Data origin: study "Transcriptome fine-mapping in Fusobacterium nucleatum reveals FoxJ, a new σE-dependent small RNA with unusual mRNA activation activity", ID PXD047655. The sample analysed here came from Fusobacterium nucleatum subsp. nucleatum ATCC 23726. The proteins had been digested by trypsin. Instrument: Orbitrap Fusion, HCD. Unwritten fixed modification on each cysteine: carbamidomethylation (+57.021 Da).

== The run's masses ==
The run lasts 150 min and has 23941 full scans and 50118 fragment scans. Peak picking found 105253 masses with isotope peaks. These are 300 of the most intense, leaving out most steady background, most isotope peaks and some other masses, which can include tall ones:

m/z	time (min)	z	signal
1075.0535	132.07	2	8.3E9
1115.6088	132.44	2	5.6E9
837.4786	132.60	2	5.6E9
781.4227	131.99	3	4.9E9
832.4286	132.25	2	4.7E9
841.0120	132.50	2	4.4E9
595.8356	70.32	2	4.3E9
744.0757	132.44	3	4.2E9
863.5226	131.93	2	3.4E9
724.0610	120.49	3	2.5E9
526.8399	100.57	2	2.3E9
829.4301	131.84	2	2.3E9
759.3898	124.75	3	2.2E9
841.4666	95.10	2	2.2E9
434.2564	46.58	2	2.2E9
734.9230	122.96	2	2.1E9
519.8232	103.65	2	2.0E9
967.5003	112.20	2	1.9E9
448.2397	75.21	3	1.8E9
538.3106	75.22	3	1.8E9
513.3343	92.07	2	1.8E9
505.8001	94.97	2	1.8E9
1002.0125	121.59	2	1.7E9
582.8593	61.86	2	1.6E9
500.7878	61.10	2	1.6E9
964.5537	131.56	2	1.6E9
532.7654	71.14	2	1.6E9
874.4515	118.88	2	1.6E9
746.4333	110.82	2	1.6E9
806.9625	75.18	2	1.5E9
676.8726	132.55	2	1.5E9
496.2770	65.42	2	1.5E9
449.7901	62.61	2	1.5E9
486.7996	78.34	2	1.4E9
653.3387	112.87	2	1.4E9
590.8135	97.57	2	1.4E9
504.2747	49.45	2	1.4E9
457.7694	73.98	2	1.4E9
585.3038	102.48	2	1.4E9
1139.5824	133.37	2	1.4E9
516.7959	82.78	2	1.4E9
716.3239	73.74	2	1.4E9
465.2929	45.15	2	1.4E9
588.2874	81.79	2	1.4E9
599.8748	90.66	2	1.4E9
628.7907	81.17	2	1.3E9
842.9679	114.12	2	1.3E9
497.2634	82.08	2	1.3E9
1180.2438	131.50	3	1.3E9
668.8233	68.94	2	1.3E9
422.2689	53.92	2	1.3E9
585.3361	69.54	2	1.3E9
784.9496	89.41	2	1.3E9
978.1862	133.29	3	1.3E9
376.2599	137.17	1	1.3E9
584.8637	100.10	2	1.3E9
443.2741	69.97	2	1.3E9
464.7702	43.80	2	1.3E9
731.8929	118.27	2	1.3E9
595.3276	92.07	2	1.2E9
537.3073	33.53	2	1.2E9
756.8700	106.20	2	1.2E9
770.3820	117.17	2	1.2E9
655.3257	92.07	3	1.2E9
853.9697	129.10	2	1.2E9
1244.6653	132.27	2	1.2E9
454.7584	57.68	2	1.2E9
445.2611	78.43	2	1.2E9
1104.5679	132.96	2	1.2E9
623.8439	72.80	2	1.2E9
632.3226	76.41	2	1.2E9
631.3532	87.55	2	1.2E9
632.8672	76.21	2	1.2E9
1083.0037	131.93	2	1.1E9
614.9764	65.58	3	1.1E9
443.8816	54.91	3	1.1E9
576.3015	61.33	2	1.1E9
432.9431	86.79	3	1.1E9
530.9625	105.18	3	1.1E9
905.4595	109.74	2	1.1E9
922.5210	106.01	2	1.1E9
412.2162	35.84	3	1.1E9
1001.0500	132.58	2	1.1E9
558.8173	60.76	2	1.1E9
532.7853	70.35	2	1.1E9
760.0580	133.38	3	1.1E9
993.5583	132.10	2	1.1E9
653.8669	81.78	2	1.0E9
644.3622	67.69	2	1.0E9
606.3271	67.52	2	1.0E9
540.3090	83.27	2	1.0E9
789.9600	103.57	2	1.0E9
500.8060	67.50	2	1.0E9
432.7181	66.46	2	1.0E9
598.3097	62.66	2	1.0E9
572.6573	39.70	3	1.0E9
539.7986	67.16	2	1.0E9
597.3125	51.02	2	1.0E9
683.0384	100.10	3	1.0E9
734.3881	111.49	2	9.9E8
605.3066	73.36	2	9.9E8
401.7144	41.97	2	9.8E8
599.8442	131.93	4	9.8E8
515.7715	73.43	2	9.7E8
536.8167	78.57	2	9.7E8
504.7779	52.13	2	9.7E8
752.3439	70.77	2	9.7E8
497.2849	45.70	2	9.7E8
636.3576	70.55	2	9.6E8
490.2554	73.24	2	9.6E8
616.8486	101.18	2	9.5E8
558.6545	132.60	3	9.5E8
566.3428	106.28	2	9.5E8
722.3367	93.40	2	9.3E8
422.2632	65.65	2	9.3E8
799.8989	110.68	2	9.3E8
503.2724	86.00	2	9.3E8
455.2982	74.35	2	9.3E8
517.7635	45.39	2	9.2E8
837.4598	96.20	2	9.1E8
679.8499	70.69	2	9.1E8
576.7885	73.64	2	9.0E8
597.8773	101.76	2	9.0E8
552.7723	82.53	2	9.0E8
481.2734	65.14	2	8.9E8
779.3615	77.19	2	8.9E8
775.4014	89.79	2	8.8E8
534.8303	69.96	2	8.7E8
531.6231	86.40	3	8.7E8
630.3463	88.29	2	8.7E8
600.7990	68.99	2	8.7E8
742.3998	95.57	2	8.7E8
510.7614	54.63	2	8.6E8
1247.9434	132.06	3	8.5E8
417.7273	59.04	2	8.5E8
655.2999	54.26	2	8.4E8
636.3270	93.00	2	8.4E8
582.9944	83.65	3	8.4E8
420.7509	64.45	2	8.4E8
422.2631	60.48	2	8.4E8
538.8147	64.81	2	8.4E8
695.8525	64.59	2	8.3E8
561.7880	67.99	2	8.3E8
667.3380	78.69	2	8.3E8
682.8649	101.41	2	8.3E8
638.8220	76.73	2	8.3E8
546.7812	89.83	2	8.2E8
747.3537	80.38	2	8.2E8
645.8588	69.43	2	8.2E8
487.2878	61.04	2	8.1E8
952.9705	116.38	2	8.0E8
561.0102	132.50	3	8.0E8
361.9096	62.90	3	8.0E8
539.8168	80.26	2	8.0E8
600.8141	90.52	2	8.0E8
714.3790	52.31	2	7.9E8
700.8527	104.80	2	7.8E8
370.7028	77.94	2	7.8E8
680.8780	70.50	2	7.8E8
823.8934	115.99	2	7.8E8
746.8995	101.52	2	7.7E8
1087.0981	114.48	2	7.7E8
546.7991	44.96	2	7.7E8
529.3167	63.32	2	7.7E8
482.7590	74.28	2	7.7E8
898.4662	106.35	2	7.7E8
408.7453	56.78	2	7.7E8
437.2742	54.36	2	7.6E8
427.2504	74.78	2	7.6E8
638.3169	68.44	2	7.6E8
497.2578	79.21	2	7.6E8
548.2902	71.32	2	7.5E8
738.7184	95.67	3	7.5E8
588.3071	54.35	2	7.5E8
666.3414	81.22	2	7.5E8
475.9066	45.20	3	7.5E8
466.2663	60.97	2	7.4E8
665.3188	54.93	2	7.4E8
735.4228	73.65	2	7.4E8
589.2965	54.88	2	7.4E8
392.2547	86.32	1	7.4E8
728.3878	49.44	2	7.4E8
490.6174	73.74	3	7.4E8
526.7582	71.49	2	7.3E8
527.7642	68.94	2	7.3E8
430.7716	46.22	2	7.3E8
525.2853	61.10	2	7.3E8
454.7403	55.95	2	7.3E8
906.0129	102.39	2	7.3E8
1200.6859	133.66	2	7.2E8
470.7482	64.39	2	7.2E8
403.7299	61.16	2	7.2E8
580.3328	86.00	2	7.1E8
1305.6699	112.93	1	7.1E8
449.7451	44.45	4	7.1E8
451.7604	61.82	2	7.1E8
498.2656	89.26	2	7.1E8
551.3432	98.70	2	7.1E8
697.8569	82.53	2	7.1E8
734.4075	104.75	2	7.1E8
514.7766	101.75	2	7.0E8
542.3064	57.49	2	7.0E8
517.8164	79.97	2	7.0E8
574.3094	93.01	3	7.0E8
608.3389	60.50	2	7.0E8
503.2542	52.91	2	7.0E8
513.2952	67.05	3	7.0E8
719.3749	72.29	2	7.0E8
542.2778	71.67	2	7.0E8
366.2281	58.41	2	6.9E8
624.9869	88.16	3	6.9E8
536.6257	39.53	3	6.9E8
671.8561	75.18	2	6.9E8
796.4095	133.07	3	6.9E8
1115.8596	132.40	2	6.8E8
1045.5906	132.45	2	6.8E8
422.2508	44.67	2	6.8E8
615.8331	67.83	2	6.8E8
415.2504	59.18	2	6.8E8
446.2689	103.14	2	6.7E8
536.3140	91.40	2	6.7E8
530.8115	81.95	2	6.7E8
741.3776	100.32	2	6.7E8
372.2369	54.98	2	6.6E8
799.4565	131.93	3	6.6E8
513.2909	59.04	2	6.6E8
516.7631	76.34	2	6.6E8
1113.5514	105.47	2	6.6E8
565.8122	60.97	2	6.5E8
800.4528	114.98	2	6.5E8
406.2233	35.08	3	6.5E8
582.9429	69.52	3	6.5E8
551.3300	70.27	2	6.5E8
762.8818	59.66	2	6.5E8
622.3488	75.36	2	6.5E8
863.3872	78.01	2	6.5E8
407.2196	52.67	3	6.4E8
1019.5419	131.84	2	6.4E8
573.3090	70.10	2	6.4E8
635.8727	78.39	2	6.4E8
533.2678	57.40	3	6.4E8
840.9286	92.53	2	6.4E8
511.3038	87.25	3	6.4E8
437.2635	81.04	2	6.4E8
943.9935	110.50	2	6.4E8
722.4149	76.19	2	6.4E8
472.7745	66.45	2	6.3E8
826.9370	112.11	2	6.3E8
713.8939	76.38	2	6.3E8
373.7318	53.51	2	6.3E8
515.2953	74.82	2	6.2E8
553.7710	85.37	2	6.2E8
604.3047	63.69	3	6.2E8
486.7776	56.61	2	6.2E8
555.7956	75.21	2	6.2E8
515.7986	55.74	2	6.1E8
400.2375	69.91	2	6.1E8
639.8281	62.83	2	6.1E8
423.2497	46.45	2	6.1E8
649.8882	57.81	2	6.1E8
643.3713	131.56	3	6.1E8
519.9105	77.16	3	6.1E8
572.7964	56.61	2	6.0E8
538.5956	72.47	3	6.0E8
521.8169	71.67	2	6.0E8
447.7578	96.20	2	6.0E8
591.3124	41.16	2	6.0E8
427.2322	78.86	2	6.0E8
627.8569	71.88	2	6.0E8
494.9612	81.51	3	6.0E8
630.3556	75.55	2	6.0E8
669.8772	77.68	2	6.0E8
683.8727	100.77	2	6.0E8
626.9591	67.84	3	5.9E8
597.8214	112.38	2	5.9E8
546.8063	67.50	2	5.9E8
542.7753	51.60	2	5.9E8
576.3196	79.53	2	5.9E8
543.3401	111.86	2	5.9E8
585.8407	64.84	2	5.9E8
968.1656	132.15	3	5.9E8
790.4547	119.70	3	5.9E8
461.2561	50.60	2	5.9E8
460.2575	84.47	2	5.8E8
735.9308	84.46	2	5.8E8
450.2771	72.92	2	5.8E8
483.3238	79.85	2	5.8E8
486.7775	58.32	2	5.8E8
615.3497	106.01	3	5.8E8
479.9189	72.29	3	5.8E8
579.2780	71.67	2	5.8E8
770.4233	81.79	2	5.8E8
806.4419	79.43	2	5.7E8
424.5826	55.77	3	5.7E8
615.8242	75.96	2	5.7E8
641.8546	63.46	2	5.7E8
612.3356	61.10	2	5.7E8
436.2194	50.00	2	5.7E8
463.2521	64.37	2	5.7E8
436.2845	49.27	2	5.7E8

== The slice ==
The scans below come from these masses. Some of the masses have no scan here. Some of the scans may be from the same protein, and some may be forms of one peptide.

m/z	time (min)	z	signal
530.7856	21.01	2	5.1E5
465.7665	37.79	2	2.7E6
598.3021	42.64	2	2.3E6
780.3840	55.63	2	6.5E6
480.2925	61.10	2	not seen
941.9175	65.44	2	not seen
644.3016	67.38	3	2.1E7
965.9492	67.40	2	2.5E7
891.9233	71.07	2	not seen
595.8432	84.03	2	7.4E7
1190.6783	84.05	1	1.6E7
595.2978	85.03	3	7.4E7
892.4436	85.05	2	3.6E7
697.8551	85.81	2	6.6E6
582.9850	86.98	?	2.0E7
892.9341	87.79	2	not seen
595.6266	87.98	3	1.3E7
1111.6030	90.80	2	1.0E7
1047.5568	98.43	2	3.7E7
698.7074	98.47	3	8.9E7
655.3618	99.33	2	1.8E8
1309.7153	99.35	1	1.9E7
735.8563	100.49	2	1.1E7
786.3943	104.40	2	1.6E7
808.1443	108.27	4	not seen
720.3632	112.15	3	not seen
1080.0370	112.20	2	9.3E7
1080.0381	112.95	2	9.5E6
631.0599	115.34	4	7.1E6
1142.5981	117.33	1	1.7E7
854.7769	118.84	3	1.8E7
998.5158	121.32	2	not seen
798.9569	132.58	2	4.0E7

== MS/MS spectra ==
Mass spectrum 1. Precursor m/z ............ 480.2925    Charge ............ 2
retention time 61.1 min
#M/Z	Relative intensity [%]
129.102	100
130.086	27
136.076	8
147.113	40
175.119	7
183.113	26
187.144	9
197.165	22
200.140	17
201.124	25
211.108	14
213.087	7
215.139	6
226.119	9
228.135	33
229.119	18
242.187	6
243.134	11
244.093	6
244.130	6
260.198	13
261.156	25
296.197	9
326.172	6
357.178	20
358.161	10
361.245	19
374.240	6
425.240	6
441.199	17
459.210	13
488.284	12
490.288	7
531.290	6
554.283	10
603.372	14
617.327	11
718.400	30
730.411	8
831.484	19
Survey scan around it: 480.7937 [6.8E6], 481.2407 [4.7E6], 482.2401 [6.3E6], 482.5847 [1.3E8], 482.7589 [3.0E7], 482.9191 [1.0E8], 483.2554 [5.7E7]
Sequences that fit: {"KIDLETLK": "99%"}
Protein: Polyprenyl synthetase (ispA, D5RBT3)
Marked peaks: 129.102 y1-H2O | 147.113 y1 | 718.400 y6 | 130.086 y1-NH3 | 831.484 y7 | 361.245 y3 | 603.372 y5 | 260.198 y2 | 459.210 int(DLET) | 358.161 int(DLE) | 490.288 y4 | 242.187 b2

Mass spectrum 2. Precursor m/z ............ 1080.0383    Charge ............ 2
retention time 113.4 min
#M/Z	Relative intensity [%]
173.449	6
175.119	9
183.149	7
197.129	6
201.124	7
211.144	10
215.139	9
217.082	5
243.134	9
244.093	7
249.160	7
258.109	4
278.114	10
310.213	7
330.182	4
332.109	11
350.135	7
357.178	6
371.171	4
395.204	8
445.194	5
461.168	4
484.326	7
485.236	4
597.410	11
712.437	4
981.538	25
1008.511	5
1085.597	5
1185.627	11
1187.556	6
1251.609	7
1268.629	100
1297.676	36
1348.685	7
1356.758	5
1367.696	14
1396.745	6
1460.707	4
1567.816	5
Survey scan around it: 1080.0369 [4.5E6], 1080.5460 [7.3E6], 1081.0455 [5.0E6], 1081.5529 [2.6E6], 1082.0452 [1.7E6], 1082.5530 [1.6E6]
Sequences that fit: {"LSEDFSLVPYGSLNLEYGR": "90%"}
Protein: Autotransporter beta-domain protein (HMPREF0397_1283, D5RDJ8)
Marked peaks: 1268.629 y11 | 1367.696 y12 | 332.109 int(SED) | 175.119 y1 | 395.204 y3 | 1251.609 y11-NH3 | 350.135 int(DFS) | 310.213 int(LVP) | 201.124 b2 | 357.178 int(NLE) | 1008.511 y9 | 445.194 b4 | 1567.816 y14

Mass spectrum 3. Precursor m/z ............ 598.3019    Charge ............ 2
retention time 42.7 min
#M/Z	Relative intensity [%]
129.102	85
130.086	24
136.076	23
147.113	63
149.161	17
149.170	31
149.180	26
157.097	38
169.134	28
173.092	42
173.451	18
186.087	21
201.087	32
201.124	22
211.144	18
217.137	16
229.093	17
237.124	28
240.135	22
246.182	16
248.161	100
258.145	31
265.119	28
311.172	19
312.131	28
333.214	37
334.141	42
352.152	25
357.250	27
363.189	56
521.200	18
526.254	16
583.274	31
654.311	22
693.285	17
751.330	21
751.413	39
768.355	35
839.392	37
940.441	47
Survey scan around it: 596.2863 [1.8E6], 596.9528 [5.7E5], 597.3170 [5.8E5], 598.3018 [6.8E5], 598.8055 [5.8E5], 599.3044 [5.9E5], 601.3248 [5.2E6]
Sequences that fit: {"VGVTANAGYDTK": "99%"}
Protein: Autotransporter beta-domain protein (HMPREF0397_1283, D5RDJ8)
Marked peaks: 248.161 y2 | 129.102 a2 | 147.113 y1 | 363.189 y3 | 940.441 y9 | 173.092 int(TA) | 157.097 b2 | 839.392 y8 | 768.355 y7 | 583.274 y5 | 258.145 int(GVT) | 130.086 y1-NH3 | 136.076 imm. Y | 201.124 int(VT) | 240.135 int(GVT-H2O) | 654.311 y6 | 186.087 int(AN) | 751.330 y7-NH3 | 526.254 y4

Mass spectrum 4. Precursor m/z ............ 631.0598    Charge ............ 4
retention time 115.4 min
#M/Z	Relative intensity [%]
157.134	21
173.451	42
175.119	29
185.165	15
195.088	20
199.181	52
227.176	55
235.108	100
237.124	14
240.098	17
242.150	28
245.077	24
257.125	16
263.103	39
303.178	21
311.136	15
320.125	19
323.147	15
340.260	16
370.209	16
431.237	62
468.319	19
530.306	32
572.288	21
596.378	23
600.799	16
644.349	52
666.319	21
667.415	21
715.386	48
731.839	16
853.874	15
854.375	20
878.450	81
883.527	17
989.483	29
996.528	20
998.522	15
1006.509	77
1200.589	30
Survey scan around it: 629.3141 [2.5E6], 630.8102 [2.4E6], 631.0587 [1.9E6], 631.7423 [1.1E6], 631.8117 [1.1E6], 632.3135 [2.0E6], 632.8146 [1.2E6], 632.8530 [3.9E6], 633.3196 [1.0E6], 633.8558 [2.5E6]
Sequences that fit: {"ILLQQAFDEMMGHQYANVQQR isolated at M+1": "99%"}
Protein: Autotransporter beta-domain protein (HMPREF0397_1283, D5RDJ8)
Marked peaks: 235.108 int(YA) | 878.450 y7 | 1006.509 y8 | 431.237 y3 | 227.176 b2 | 644.349 y5 | 199.181 a2 | 715.386 y6 | 263.103 int(FD) | 530.306 y4 | 1200.589 y10 | 989.483 y8-NH3 | 175.119 y1 | 242.150 int(LQ) | 245.077 int(DE) | 596.378 b5 | 572.288 y9(2+) | 303.178 y2 | 667.415 b6 | 666.319 y11(2+) | 195.088 int(GH) | 854.375 y14(2+)+i | 468.319 b4 | 600.799 y10(2+) | 731.839 y12(2+) | 340.260 b3 | 370.209 int(LQQ) | 257.125 int(QQ) | 323.147 int(GHQ) | 853.874 y14(2+)

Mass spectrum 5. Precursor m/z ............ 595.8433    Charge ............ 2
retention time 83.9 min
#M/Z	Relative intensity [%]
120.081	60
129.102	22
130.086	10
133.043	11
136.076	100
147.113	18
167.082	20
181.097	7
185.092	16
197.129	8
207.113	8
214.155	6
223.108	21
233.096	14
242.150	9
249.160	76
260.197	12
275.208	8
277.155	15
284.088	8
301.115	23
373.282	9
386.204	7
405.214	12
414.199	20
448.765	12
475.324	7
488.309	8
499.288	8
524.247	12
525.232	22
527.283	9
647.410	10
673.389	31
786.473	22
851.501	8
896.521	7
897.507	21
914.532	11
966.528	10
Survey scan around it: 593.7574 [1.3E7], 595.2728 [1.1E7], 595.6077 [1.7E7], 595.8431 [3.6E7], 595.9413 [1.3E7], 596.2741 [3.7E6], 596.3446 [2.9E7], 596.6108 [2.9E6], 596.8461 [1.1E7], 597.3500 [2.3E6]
Sequences that fit: {"YIQLGQDIIK": "99%"}
Protein: Autotransporter beta-domain protein (HMPREF0397_1283, D5RDJ8)
Marked peaks: 136.076 imm. Y | 249.160 a2 | 673.389 y6 | 301.115 int(GQD) | 129.102 y1-H2O | 786.473 y7 | 897.507 y8-NH3 | 414.199 int(LGQD) | 147.113 y1 | 277.155 b2 | 405.214 b3 | 260.197 y2 | 448.765 y8-H2O(2+) | 914.532 y8 | 130.086 y1-NH3 | 242.150 int(IQ) | 373.282 y3 | 488.309 y4 | 896.521 y8-H2O | 214.155 int(IQ-CO)

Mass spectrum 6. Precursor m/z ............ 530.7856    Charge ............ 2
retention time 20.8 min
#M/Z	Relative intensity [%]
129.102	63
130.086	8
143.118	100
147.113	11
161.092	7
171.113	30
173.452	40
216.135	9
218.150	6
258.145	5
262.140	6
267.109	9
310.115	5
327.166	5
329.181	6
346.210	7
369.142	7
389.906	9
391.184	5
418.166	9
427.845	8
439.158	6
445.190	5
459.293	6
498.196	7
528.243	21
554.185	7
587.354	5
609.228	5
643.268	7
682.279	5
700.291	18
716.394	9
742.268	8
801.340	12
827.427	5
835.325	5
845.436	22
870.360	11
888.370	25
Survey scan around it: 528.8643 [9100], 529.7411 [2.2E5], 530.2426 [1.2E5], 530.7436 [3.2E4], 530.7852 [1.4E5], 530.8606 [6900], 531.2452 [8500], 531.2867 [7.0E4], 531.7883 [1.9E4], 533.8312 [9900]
Sequences that fit: {"SKEEQIQAK": "50%", "SKEEQLQAK": "50%"}
Protein: Autotransporter beta-domain protein (HMPREF0397_1283, D5RDJ8)
Marked peaks under the best match: 129.102 y1-H2O | 845.436 y7 | 147.113 y1 | 716.394 y6 | 216.135 b2 | 130.086 y1-NH3 | 346.210 y3 | 218.150 y2 | 329.181 y3-NH3 | 459.293 y4 | 587.354 y5 | 327.166 b3-H2O | 827.427 y7-H2O

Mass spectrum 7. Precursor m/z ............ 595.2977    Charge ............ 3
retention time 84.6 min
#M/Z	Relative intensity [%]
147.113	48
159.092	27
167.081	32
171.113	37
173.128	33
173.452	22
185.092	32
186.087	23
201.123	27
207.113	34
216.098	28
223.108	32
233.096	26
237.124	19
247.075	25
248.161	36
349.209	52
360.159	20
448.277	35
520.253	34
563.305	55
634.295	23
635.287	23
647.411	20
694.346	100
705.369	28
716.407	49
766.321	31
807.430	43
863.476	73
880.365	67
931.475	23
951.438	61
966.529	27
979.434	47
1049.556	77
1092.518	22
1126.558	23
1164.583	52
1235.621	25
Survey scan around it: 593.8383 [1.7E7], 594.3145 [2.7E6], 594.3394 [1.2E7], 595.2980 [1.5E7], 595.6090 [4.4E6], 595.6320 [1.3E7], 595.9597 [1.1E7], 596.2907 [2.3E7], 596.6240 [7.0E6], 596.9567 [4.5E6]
Sequences that fit: {"VAYTNADWFNIRGEK": "99%"}
Protein: Autotransporter beta-domain protein (HMPREF0397_1283, D5RDJ8)
Marked peaks: 1049.556 y8 | 863.476 y7 | 1164.583 y9 | 716.407 y6 | 147.113 y1 | 171.113 b2 | 159.092 imm. W | 1235.621 y10

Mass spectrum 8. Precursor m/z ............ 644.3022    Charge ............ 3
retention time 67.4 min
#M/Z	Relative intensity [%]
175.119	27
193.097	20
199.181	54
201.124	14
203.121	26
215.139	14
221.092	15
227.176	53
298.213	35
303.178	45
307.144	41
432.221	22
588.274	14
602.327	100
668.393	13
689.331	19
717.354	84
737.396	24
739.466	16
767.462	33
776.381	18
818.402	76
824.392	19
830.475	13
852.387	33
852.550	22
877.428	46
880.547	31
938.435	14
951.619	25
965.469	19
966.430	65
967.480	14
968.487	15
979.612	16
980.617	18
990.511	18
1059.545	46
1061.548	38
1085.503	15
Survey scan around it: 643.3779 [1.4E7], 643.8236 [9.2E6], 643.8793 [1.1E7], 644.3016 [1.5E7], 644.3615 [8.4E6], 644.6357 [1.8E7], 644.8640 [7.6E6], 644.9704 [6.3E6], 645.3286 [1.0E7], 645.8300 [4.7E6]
Sequences that fit: {"NTTRDTYNFTDGLEQR": "99%"}
Protein: Autotransporter beta-domain protein (HMPREF0397_1283, D5RDJ8)
Marked peaks: 602.327 y5 | 717.354 y6 | 818.402 y7 | 966.430 b8 | 303.178 y2 | 852.387 b7 | 175.119 y1 | 432.221 y3 | 824.392 a7 | 965.469 y8 | 938.435 a8 | 588.274 b5
Another precursor seems to contribute: ILAITSGENIEK, 2+, precursor 644.36. Ions: 227.176 b2 | 298.213 b3 | 776.381 y7 | 877.428 y8 | 990.511 y9 | 1061.548 y10

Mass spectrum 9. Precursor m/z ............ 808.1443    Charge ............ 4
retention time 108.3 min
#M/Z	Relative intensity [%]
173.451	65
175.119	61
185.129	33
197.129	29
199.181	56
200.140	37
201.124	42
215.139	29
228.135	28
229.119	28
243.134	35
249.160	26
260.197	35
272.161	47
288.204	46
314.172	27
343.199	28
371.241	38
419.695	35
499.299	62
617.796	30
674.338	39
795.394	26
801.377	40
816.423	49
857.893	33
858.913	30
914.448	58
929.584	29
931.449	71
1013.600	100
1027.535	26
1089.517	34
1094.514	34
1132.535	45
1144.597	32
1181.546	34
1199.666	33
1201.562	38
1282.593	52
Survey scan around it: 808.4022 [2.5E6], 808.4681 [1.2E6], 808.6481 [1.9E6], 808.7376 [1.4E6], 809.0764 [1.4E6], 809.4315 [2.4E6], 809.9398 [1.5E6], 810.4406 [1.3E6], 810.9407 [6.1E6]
Sequences that fit: {"SAIALEMIHSYSLVHDDLPALDNDDYRR": "90%"}
Protein: Polyprenyl synthetase (ispA, D5RBT3)
Marked peaks: 175.119 y1 | 272.161 b3 | 1132.535 y19(2+) | 674.338 y11(2+) | 419.695 y6(2+) | 857.893 y14(2+) | 617.796 y10(2+) | 343.199 b4

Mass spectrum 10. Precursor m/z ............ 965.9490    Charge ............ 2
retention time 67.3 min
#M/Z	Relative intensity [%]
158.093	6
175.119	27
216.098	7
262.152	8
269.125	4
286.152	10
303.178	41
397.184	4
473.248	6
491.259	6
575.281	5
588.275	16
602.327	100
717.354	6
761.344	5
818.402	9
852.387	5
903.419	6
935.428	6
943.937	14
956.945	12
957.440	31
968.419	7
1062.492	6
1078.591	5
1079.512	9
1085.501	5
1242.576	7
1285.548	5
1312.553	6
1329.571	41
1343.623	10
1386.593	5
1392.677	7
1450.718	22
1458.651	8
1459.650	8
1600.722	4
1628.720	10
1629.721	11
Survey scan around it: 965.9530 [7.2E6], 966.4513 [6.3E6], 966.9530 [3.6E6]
Same neutral mass as scan 8, in a different charge state and at about the same time. The peaks in common include scan 8's b5, b7, y1, y2, y5, y6 and y7.
Sequences that fit: {"NTTRDTYNFTDGLEQR": "99%"}
Protein: Autotransporter beta-domain protein (HMPREF0397_1283, D5RDJ8)
Marked peaks: 602.327 y5 | 1329.571 b11 | 303.178 y2 | 957.440 precursor-NH3(2+) | 175.119 y1 | 588.275 b5 | 956.945 precursor-H2O(2+) | 1629.721 b14+i | 1343.623 y11 | 286.152 y2-NH3 | 1628.720 b14 | 1079.512 y9 | 818.402 y7 | 1459.650 y12+i | 1458.651 y12 | 216.098 b2 | 1242.576 y10 | 1312.553 b11-NH3 | 158.093 y1-NH3 | 717.354 y6 | 1062.492 y9-NH3 | 473.248 b4 | 1386.593 b12 | 852.387 b7 | 1600.722 a14

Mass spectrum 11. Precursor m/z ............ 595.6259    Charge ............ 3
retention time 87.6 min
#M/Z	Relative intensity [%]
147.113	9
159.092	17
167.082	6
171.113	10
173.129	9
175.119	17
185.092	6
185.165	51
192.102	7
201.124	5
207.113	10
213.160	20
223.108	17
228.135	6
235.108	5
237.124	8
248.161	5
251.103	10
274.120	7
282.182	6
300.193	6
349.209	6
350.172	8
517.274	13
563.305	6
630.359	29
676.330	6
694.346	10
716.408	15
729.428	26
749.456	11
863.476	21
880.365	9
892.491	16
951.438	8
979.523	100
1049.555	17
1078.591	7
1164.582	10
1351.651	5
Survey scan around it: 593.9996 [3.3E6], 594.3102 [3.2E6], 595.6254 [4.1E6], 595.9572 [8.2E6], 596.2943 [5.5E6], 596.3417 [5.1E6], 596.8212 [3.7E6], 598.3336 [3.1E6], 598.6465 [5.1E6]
Against scan 7, this peptide measures about 0.98 Da heavier. Shared peaks include that scan's b2, y1, y6, y7, y8 and y9.
Sequences that fit: {"VAYTN(+0.98)ADWFNIRGEK": "80%"}
Protein: Autotransporter beta-domain protein (HMPREF0397_1283, D5RDJ8), if the peptide is right
Marked peaks: 863.476 y7 | 159.092 imm. W | 1049.555 y8 | 716.408 y6 | 1164.582 y9 | 171.113 b2 | 147.113 y1

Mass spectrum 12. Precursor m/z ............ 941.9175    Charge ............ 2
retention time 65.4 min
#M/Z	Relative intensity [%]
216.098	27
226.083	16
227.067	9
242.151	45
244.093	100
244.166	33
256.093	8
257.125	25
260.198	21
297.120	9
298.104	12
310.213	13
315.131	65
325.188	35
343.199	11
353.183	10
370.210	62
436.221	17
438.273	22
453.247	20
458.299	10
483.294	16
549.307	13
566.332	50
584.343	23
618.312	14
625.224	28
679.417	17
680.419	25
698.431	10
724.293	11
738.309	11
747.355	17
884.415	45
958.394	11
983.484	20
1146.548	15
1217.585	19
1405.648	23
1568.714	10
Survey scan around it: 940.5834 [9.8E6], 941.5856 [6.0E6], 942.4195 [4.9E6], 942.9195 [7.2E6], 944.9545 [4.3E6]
Sequences that fit: {"NEAYGMAYVHENEDIK": "99%"}
Protein: Autotransporter beta-domain protein (HMPREF0397_1283, D5RDJ8)
Marked peaks: 244.093 b2 | 315.131 b3 | 884.415 y7 | 216.098 a2 | 1405.648 y12 | 260.198 y2 | 983.484 y8 | 1217.585 y10 | 747.355 y6 | 226.083 b2-H2O | 1146.548 y9 | 618.312 y5 | 298.104 b3-NH3 | 1568.714 y13 | 227.067 b2-NH3 | 297.120 b3-H2O

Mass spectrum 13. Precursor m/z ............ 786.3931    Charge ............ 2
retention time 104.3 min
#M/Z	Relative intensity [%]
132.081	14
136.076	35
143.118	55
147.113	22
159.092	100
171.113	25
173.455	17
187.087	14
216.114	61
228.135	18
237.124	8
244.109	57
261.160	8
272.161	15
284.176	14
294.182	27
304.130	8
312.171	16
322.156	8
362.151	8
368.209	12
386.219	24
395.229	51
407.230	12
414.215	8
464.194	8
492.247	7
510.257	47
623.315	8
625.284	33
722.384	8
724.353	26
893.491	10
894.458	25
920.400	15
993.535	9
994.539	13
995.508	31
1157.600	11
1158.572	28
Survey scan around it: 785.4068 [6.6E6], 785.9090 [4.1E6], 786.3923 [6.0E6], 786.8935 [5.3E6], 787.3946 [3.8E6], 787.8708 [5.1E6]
Sequences that fit: {"GIGWYTGIVDN(+0.98)TFK": "99%"}
Protein: Autotransporter beta-domain protein (HMPREF0397_1283, D5RDJ8)
Marked peaks: 159.092 imm. W | 216.114 int(GW-CO) | 244.109 int(GW) | 143.118 a2 | 395.229 y3 | 510.257 y4 | 136.076 imm. Y | 625.284 y5 | 995.508 y9 | 1158.572 y10 | 294.182 y2 | 724.353 y6 | 171.113 b2 | 894.458 y8 | 386.219 a4 | 147.113 y1 | 228.135 b3 | 272.161 int(TGI) | 414.215 b4 | 492.247 y4-H2O

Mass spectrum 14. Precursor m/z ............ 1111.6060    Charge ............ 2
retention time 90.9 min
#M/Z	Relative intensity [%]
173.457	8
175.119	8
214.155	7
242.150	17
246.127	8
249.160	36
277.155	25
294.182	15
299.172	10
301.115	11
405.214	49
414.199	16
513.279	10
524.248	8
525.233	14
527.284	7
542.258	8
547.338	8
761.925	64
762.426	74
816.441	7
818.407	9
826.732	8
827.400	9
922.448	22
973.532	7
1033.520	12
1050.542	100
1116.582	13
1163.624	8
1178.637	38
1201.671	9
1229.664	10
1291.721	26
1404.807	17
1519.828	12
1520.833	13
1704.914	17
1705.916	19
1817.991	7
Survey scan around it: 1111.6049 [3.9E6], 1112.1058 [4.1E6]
Against scan 5, this peptide measures about 1031.53 Da heavier. Recurring here: that scan's b2 and b3. Shifted by that mass: that scan's y1 to 1178.637 (y9 here), y2 to 1291.721 (y10 here), y3 to 1404.807 (y11 here), y4 to 1519.828 (y12 here), y6 to 1704.914 (y14 here).
Sequences that fit: {"YIQLGQDIIKPYNEMIRK": "99%"}
Protein: Autotransporter beta-domain protein (HMPREF0397_1283, D5RDJ8)
Marked peaks: 1050.542 y8 | 405.214 b3 | 1178.637 y9 | 249.160 a2 | 1291.721 y10 | 277.155 b2 | 1705.916 y14+i | 1704.914 y14 | 242.150 int(IQ) | 1404.807 y11 | 414.199 int(LGQD) | 1520.833 y12+i | 1519.828 y12 | 1033.520 y8-NH3 | 301.115 int(GQD) | 299.172 int(QLG) | 818.407 b7 | 547.338 y4 | 214.155 int(IQ-CO) | 1817.991 y15 | 973.532 y16(2+)

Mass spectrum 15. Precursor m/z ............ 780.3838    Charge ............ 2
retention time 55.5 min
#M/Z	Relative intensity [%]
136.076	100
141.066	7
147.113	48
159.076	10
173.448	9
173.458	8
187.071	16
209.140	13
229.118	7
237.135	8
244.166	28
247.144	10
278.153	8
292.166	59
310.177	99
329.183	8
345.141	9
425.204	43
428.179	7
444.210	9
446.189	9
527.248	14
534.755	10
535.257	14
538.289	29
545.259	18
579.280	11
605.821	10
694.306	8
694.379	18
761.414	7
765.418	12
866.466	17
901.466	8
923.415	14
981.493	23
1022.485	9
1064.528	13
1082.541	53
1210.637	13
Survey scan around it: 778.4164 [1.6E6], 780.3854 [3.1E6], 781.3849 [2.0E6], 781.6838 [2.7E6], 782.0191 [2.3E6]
Sequences that fit: {"GEYKTDTAGVIDYK": "50%", "GEYKTDTAGVLDYK": "50%"}
Protein: Autotransporter beta-domain protein (HMPREF0397_1283, D5RDJ8)
Marked peaks under the best match: 136.076 imm. Y | 310.177 y2 | 292.166 y2-H2O | 1082.541 y10 | 147.113 y1 | 425.204 y3 | 538.289 y4 | 981.493 y9 | 694.379 y6 | 866.466 y8 | 187.071 b2 | 923.415 b9 | 1064.528 y10-H2O | 1210.637 y11 | 765.418 y7 | 579.280 b5 | 159.076 a2 | 605.821 y11(2+) | 1022.485 b10 | 345.141 int(DTAG) | 329.183 int(TAGV) | 694.306 b6 | 229.118 int(ID)

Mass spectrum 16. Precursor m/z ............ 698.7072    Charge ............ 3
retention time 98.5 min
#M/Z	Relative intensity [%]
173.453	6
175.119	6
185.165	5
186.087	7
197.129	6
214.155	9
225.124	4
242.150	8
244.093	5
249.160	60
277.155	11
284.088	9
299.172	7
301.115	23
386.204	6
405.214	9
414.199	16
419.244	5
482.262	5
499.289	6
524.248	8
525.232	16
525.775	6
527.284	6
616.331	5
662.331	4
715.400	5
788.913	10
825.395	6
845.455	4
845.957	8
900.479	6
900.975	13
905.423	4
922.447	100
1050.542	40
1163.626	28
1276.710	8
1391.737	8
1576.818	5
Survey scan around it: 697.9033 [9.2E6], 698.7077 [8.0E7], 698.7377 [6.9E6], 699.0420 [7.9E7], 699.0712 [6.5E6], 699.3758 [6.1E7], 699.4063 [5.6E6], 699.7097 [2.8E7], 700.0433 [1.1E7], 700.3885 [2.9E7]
Against scan 14, this peptide measures about 128.10 Da lighter. Shared peaks include that scan's b2 and b3. Shifted by that mass: that scan's y4 to 419.244 (y3 here), y8 to 922.447 (y7 here), y9 to 1050.542 (y8 here), y10 to 1163.626 (y9 here), y11 to 1276.710 (y10 here).
Sequences that fit: {"YIQLGQDIIKPYNEMIR": "99%"}
Protein: Autotransporter beta-domain protein (HMPREF0397_1283, D5RDJ8)
Marked peaks: 922.447 y7 | 249.160 a2 | 1050.542 y8 | 1163.626 y9 | 301.115 int(GQD) | 414.199 int(LGQD) | 900.975 y15-NH3(2+) | 277.155 b2 | 788.913 y13(2+) | 405.214 b3 | 214.155 int(IQ-CO) | 242.150 int(IQ) | 1276.710 y10 | 845.957 y14(2+)+i | 1391.737 y11 | 186.087 int(GQ) | 299.172 int(QLG) | 175.119 y1 | 525.775 y8(2+) | 900.479 y15-H2O(2+) | 825.395 y6 | 419.244 y3 | 244.093 int(QD) | 1576.818 y13 | 845.455 y14(2+) | 905.423 y7-NH3 | 662.331 y5

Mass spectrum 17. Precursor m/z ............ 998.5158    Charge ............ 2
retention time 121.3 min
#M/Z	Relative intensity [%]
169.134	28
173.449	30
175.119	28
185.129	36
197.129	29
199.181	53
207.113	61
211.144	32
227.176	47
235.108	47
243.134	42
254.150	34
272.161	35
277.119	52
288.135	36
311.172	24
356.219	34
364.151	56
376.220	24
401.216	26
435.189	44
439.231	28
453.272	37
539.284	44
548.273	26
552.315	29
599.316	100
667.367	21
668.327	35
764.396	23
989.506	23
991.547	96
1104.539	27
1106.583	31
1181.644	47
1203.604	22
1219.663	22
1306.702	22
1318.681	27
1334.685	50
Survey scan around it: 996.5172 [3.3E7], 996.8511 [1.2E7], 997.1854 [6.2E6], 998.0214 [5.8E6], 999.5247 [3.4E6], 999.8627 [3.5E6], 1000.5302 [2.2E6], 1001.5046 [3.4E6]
Sequences that fit: {"SLTWMASITQLPDYTIR": "90%"}
Protein: Autotransporter beta-domain protein (HMPREF0397_1283, D5RDJ8)
Marked peaks: 1106.583 y9 | 552.315 y4 | 175.119 y1 | 989.506 precursor-H2O(2+) | 764.396 y6 | 1306.702 y11 | 1219.663 y10

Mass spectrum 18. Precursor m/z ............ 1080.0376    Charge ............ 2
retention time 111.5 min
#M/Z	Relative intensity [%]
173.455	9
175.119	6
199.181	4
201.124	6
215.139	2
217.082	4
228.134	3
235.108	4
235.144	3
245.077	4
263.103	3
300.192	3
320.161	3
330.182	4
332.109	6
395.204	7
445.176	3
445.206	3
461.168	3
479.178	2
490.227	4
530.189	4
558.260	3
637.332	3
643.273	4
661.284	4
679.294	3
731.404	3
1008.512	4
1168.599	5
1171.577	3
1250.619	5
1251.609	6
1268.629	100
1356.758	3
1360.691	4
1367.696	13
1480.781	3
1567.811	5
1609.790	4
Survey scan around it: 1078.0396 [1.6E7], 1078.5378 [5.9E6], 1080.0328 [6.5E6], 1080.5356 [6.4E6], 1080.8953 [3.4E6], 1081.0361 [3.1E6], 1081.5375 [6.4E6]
Same precursor as scan 2, but 2 min earlier. Shared peaks include that scan's b2, y1, y3, y9, y11, y12 and y14.
Sequences that fit: {"LSEDFSLVPYGSLNLEYGR": "99%"}
Protein: Autotransporter beta-domain protein (HMPREF0397_1283, D5RDJ8)
Marked peaks: 1268.629 y11 | 1367.696 y12 | 395.204 y3 | 1251.609 y11-NH3 | 175.119 y1 | 201.124 b2 | 332.109 int(SED) | 1567.811 y14 | 1250.619 y11-H2O | 1008.512 y9 | 661.284 b6-H2O | 245.077 int(ED) | 235.108 int(FS) | 217.082 int(SE) | 1171.577 y10 | 1480.781 y13 | 228.134 int(LN) | 300.192 int(SLV) | 637.332 y5 | 263.103 int(DF) | 679.294 b6 | 479.178 int(SEDF)

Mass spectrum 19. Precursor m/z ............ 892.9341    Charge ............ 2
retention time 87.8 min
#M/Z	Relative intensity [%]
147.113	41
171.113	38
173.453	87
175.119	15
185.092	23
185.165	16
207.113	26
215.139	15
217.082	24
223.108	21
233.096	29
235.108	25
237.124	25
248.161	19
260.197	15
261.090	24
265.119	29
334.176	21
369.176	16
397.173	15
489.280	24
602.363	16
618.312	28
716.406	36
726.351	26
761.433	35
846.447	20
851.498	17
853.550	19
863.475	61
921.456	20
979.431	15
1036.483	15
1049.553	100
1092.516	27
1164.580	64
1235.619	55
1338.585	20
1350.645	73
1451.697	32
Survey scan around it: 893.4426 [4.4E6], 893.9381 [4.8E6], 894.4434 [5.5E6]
Against scan 7, this peptide measures about 0.98 Da heavier. Shared peaks include scan 7's b2, y1, y6, y7, y8, y9 and y10.
Sequences that fit: {"VAYTN(+0.98)ADWFNIRGEK": "99%"}
Protein: Autotransporter beta-domain protein (HMPREF0397_1283, D5RDJ8)
Marked peaks: 1049.553 y8 | 1350.645 y11 | 1164.580 y9 | 863.475 y7 | 1235.619 y10 | 147.113 y1 | 171.113 b2 | 716.406 y6 | 1451.697 y12 | 265.119 int(YT) | 618.312 y10(2+) | 726.351 y12(2+) | 207.113 int(AY-CO) | 237.124 int(YT-CO) | 235.108 int(AY) | 489.280 y4 | 217.082 int(TN(+0.98)) | 334.176 b3 | 846.447 y7-NH3 | 602.363 y5

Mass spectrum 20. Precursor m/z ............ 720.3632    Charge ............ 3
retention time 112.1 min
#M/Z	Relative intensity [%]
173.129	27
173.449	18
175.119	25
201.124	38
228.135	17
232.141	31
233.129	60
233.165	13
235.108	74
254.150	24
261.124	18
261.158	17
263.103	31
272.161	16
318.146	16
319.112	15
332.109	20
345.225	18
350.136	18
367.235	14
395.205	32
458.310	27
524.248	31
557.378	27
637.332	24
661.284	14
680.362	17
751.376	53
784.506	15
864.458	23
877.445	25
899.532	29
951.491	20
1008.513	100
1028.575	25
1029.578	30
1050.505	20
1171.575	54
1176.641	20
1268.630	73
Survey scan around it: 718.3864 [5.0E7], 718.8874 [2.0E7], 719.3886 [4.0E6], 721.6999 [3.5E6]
The same neutral mass as scan 2, at another charge. Recurring here: scan 2's b2, y1, y3, y9 and y11.
Sequences that fit: {"LSEDFSLVPYGSLNLEYGR": "99%"}
Protein: Autotransporter beta-domain protein (HMPREF0397_1283, D5RDJ8)
Marked peaks: 1008.513 y9 | 235.108 int(FS) | 1268.630 y11 | 233.129 int(PY-CO) | 1171.575 y10 | 751.376 y6 | 201.124 b2 | 395.205 y3 | 232.141 y2 | 524.248 y4 | 173.129 a2 | 175.119 y1 | 637.332 y5 | 864.458 y7 | 951.491 y8 | 332.109 int(SED) | 350.136 int(DFS) | 261.124 int(PY) | 228.135 int(LN) | 318.146 int(PYG) | 661.284 b6-H2O
Another precursor seems to contribute: DFFEDNLVIIGR, 2+, precursor 719.37. Ions: 263.103 b2 | 345.225 y3 | 458.310 y4 | 557.378 y5 | 784.506 y7 | 899.532 y8 | 1028.575 y9

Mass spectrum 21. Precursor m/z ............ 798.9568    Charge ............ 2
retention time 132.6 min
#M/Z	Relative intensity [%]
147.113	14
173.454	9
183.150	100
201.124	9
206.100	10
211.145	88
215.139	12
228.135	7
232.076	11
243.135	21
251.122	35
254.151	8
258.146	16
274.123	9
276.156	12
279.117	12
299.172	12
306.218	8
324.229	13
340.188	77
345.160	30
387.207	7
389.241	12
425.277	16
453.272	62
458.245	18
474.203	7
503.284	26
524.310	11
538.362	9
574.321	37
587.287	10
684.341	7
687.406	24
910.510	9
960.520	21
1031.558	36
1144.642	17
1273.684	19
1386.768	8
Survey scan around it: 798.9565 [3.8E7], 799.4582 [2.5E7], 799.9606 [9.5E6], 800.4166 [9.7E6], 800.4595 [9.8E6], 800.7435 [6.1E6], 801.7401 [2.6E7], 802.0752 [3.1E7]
Sequences that fit: {"LPIEIACIIANLEK": "99%"}
Protein: Polyprenyl synthetase (ispA, D5RBT3)
Marked peaks: 183.150 a2 | 211.145 b2 | 340.188 int(PIE) | 453.272 b4 | 574.321 y5 | 1031.558 y9 | 345.160 int(IAC) | 503.284 y4 | 687.406 y6 | 960.520 y8 | 243.135 int(IE) | 1273.684 y11 | 458.245 int(IACI) | 1144.642 y10 | 258.146 y2-H2O | 425.277 a4 | 147.113 y1 | 324.229 b3 | 276.156 y2 | 215.139 int(IE-CO) | 299.172 int(IAN) | 389.241 y3 | 524.310 int(PIEIA) | 232.076 int(AC) | 910.510 b8 | 274.123 int(CI) | 1386.768 y12 | 306.218 b3-H2O | 228.135 int(NL) | 474.203 int(EIAC) | 684.341 int(PIEIAC) | 387.207 int(CII)

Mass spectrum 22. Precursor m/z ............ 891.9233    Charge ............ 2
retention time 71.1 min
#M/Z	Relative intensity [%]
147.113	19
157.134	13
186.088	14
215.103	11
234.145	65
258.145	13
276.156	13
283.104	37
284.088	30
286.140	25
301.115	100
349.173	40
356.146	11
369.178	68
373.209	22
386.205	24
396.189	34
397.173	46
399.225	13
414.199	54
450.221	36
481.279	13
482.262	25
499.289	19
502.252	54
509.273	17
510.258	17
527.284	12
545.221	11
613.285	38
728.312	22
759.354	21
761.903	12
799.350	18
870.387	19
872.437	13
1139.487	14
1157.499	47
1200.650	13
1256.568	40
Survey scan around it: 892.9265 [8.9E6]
Sequences that fit: {"QGDLIVGTEAADYTN(+0.98)SK": "99%"}
Protein: Autotransporter beta-domain protein (HMPREF0397_1283, D5RDJ8)
Marked peaks: 301.115 b3 | 234.145 y2 | 414.199 b4 | 1157.499 y11 | 397.173 b4-NH3 | 1256.568 y12 | 349.173 y3 | 613.285 y5 | 283.104 b3-H2O | 450.221 y4 | 396.189 b4-H2O | 284.088 b3-NH3 | 286.140 int(GDL) | 386.205 a4 | 728.312 y6 | 499.289 a5 | 870.387 y8 | 147.113 y1 | 799.350 y7 | 510.258 b5-NH3 | 509.273 b5-H2O | 186.088 b2 | 1139.487 y11-H2O | 258.145 int(VGT) | 399.225 int(GDLI) | 527.284 b5

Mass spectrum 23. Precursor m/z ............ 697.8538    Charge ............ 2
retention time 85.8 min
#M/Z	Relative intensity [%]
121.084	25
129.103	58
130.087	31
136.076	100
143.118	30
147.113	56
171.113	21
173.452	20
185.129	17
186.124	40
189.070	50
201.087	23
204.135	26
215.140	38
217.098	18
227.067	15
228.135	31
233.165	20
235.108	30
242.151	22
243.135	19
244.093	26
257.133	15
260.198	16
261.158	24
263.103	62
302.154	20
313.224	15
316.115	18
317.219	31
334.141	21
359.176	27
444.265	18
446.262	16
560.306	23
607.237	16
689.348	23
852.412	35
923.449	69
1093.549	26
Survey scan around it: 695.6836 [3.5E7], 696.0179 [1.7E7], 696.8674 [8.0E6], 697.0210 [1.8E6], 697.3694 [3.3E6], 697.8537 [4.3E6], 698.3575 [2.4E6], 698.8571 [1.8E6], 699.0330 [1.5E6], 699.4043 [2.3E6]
Sequences that fit: {"MGLGIAYENELGK": "99%"}
Protein: Autotransporter beta-domain protein (HMPREF0397_1283, D5RDJ8)
Marked peaks: 136.076 imm. Y | 923.449 y8 | 129.103 y1-H2O | 147.113 y1 | 189.070 b2 | 186.124 y2-H2O | 215.140 int(EL-CO) | 852.412 y7 | 130.087 y1-NH3 | 228.135 int(GLG) | 317.219 y3 | 143.118 int(GL-CO) | 235.108 int(AY) | 359.176 b4 | 244.093 int(EN) | 204.135 y2 | 1093.549 y10 | 560.306 y5 | 689.348 y6 | 242.151 int(GIA) | 171.113 int(GL) | 302.154 b3 | 243.135 int(EL) | 185.129 int(IA) | 446.262 y4

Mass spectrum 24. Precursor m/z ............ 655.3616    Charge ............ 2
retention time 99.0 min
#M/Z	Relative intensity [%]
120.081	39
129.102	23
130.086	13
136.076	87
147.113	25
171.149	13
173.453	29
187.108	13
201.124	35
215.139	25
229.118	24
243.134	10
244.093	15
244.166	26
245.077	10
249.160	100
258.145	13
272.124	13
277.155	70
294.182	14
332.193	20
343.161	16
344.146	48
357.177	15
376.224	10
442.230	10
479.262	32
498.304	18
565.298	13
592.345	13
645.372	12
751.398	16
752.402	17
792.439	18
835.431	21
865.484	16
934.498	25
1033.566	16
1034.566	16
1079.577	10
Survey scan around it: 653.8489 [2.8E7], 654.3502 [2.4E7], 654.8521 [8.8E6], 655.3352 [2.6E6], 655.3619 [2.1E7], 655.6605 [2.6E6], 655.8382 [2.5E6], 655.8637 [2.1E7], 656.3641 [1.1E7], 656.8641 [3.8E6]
Sequences that fit: {"YLVVNEIFNAK": "99%"}
Protein: Autotransporter beta-domain protein (HMPREF0397_1283, D5RDJ8)
Marked peaks: 249.160 a2 | 136.076 imm. Y | 277.155 b2 | 120.081 imm. F | 201.124 y2-NH3 | 479.262 y4 | 215.139 int(EI-CO) | 934.498 y8 | 147.113 y1 | 129.102 y1-H2O | 835.431 y7 | 332.193 y3 | 343.161 int(VNE) | 1034.566 y9+i | 1033.566 y9 | 244.093 int(NE) | 357.177 int(NEI) | 130.086 y1-NH3 | 592.345 y5 | 243.134 int(EI) | 442.230 int(VVNE) | 376.224 b3

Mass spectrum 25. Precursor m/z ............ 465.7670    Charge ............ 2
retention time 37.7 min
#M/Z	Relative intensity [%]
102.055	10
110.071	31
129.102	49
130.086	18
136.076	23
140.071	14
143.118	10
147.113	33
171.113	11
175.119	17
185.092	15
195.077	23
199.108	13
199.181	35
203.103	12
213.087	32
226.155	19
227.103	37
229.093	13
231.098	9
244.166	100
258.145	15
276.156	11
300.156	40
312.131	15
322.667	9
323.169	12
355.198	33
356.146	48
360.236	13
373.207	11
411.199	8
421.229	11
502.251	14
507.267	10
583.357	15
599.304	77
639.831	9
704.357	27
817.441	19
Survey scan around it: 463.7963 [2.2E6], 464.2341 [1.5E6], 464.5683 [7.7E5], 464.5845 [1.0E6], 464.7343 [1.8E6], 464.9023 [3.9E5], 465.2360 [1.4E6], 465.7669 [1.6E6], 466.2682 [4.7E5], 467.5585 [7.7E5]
Sequences that fit: {"ILNNTVEK": "98%"}
Protein: Polyprenyl synthetase (ispA, D5RBT3)
Marked peaks: 129.102 y1-H2O | 199.181 a2 | 147.113 y1 | 704.357 y6 | 817.441 y7 | 130.086 y1-NH3 | 258.145 y2-H2O | 276.156 y2 | 102.055 imm. E

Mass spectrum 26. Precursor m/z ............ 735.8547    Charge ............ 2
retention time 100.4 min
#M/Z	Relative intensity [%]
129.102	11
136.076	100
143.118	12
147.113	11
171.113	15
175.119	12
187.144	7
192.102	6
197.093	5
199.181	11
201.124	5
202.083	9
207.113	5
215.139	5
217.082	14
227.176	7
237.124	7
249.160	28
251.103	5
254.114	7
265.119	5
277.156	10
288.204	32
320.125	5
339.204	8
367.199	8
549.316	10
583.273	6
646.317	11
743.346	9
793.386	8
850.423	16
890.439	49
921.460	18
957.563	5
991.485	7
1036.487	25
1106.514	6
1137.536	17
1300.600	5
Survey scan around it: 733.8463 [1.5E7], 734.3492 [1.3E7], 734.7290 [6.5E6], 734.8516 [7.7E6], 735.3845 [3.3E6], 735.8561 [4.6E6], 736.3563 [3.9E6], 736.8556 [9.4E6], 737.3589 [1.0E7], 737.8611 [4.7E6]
Against scan 19, the neutral mass is about 314.16 Da lighter. Shared peaks include that scan's b2. Moved by the same mass: that scan's y4 to 175.119 (y1 here), y5 to 288.204 (y2 here), y7 to 549.316 (y4 here), y9 to 850.423 (y6 here), y10 to 921.460 (y7 here).
Sequences that fit: {"VAYTN(+0.98)ADWFNIR": "99%"}
Protein: Autotransporter beta-domain protein (HMPREF0397_1283, D5RDJ8)
Marked peaks: 136.076 imm. Y | 288.204 y2 | 1036.487 y8 | 921.460 y7 | 1137.536 y9 | 850.423 y6 | 171.113 b2 | 217.082 int(TN(+0.98)) | 143.118 a2 | 175.119 y1 | 549.316 y4 | 237.124 int(YT-CO) | 265.119 int(YT) | 1300.600 y10

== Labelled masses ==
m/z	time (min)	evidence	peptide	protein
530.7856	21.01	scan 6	SKEEQIQAK (I or L uncertain)	Autotransporter beta-domain protein (D5RDJ8)
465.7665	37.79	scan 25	ILNNTVEK	ispA
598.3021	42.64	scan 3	VGVTANAGYDTK	Autotransporter beta-domain protein (D5RDJ8)
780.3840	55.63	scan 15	GEYKTDTAGVIDYK (I or L uncertain)	Autotransporter beta-domain protein (D5RDJ8)
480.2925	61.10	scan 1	KIDLETLK	ispA
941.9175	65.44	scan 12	NEAYGMAYVHENEDIK	Autotransporter beta-domain protein (D5RDJ8)
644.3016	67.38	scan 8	NTTRDTYNFTDGLEQR	Autotransporter beta-domain protein (D5RDJ8)
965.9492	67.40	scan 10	NTTRDTYNFTDGLEQR	Autotransporter beta-domain protein (D5RDJ8)
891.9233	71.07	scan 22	QGDLIVGTEAADYTN(+0.98)SK	Autotransporter beta-domain protein (D5RDJ8)
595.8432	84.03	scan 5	YIQLGQDIIK	Autotransporter beta-domain protein (D5RDJ8)
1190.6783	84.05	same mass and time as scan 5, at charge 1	YIQLGQDIIK	Autotransporter beta-domain protein (D5RDJ8)
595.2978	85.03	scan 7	VAYTNADWFNIRGEK	Autotransporter beta-domain protein (D5RDJ8)
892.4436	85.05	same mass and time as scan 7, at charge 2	VAYTNADWFNIRGEK	Autotransporter beta-domain protein (D5RDJ8)
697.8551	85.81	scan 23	MGLGIAYENELGK	Autotransporter beta-domain protein (D5RDJ8)
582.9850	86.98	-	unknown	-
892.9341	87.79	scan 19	VAYTN(+0.98)ADWFNIRGEK	Autotransporter beta-domain protein (D5RDJ8)
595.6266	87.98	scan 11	VAYTN(+0.98)ADWFNIRGEK (uncertain)	Autotransporter beta-domain protein (D5RDJ8), if the peptide is right
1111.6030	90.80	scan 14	YIQLGQDIIKPYNEMIRK	Autotransporter beta-domain protein (D5RDJ8)
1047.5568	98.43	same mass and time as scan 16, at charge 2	YIQLGQDIIKPYNEMIR	Autotransporter beta-domain protein (D5RDJ8)
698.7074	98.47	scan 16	YIQLGQDIIKPYNEMIR	Autotransporter beta-domain protein (D5RDJ8)
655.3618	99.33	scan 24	YLVVNEIFNAK	Autotransporter beta-domain protein (D5RDJ8)
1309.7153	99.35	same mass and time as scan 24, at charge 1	YLVVNEIFNAK	Autotransporter beta-domain protein (D5RDJ8)
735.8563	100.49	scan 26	VAYTN(+0.98)ADWFNIR	Autotransporter beta-domain protein (D5RDJ8)
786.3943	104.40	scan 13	GIGWYTGIVDN(+0.98)TFK	Autotransporter beta-domain protein (D5RDJ8)
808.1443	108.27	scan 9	SAIALEMIHSYSLVHDDLPALDNDDYRR	ispA
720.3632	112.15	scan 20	LSEDFSLVPYGSLNLEYGR	Autotransporter beta-domain protein (D5RDJ8)
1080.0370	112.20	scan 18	LSEDFSLVPYGSLNLEYGR	Autotransporter beta-domain protein (D5RDJ8)
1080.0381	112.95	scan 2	LSEDFSLVPYGSLNLEYGR	Autotransporter beta-domain protein (D5RDJ8)
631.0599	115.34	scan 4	ILLQQAFDEMMGHQYANVQQR isolated at M+1	Autotransporter beta-domain protein (D5RDJ8)
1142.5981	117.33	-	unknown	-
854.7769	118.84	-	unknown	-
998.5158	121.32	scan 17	SLTWMASITQLPDYTIR	Autotransporter beta-domain protein (D5RDJ8)
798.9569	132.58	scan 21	LPIEIACIIANLEK	ispA

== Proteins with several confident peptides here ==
- Scans 1, 9, 21 and 25: 4 peptides of Polyprenyl synthetase (ispA, D5RBT3). These scans cover residues 69-96, 168-175, 188-201 and 261-268 of its 297 residues.
- Scans 2, 3, 4, 5, 6, 7, 8, 10, 12, 13, 14, 15, 16, 17, 18, 19, 20, 22, 23, 24 and 26: 17 peptides of Autotransporter beta-domain protein (HMPREF0397_1283, D5RDJ8). These scans cover residues 1923-1957, 1969-1985, 2002-2017, 2043-2063, 2099-2128, 2132-2145, 2152-2160, 2194-2204, 2224-2242, 2287-2299, 2309-2323 and 2343-2354 of its 2368 residues. Scan 11 may belong here too.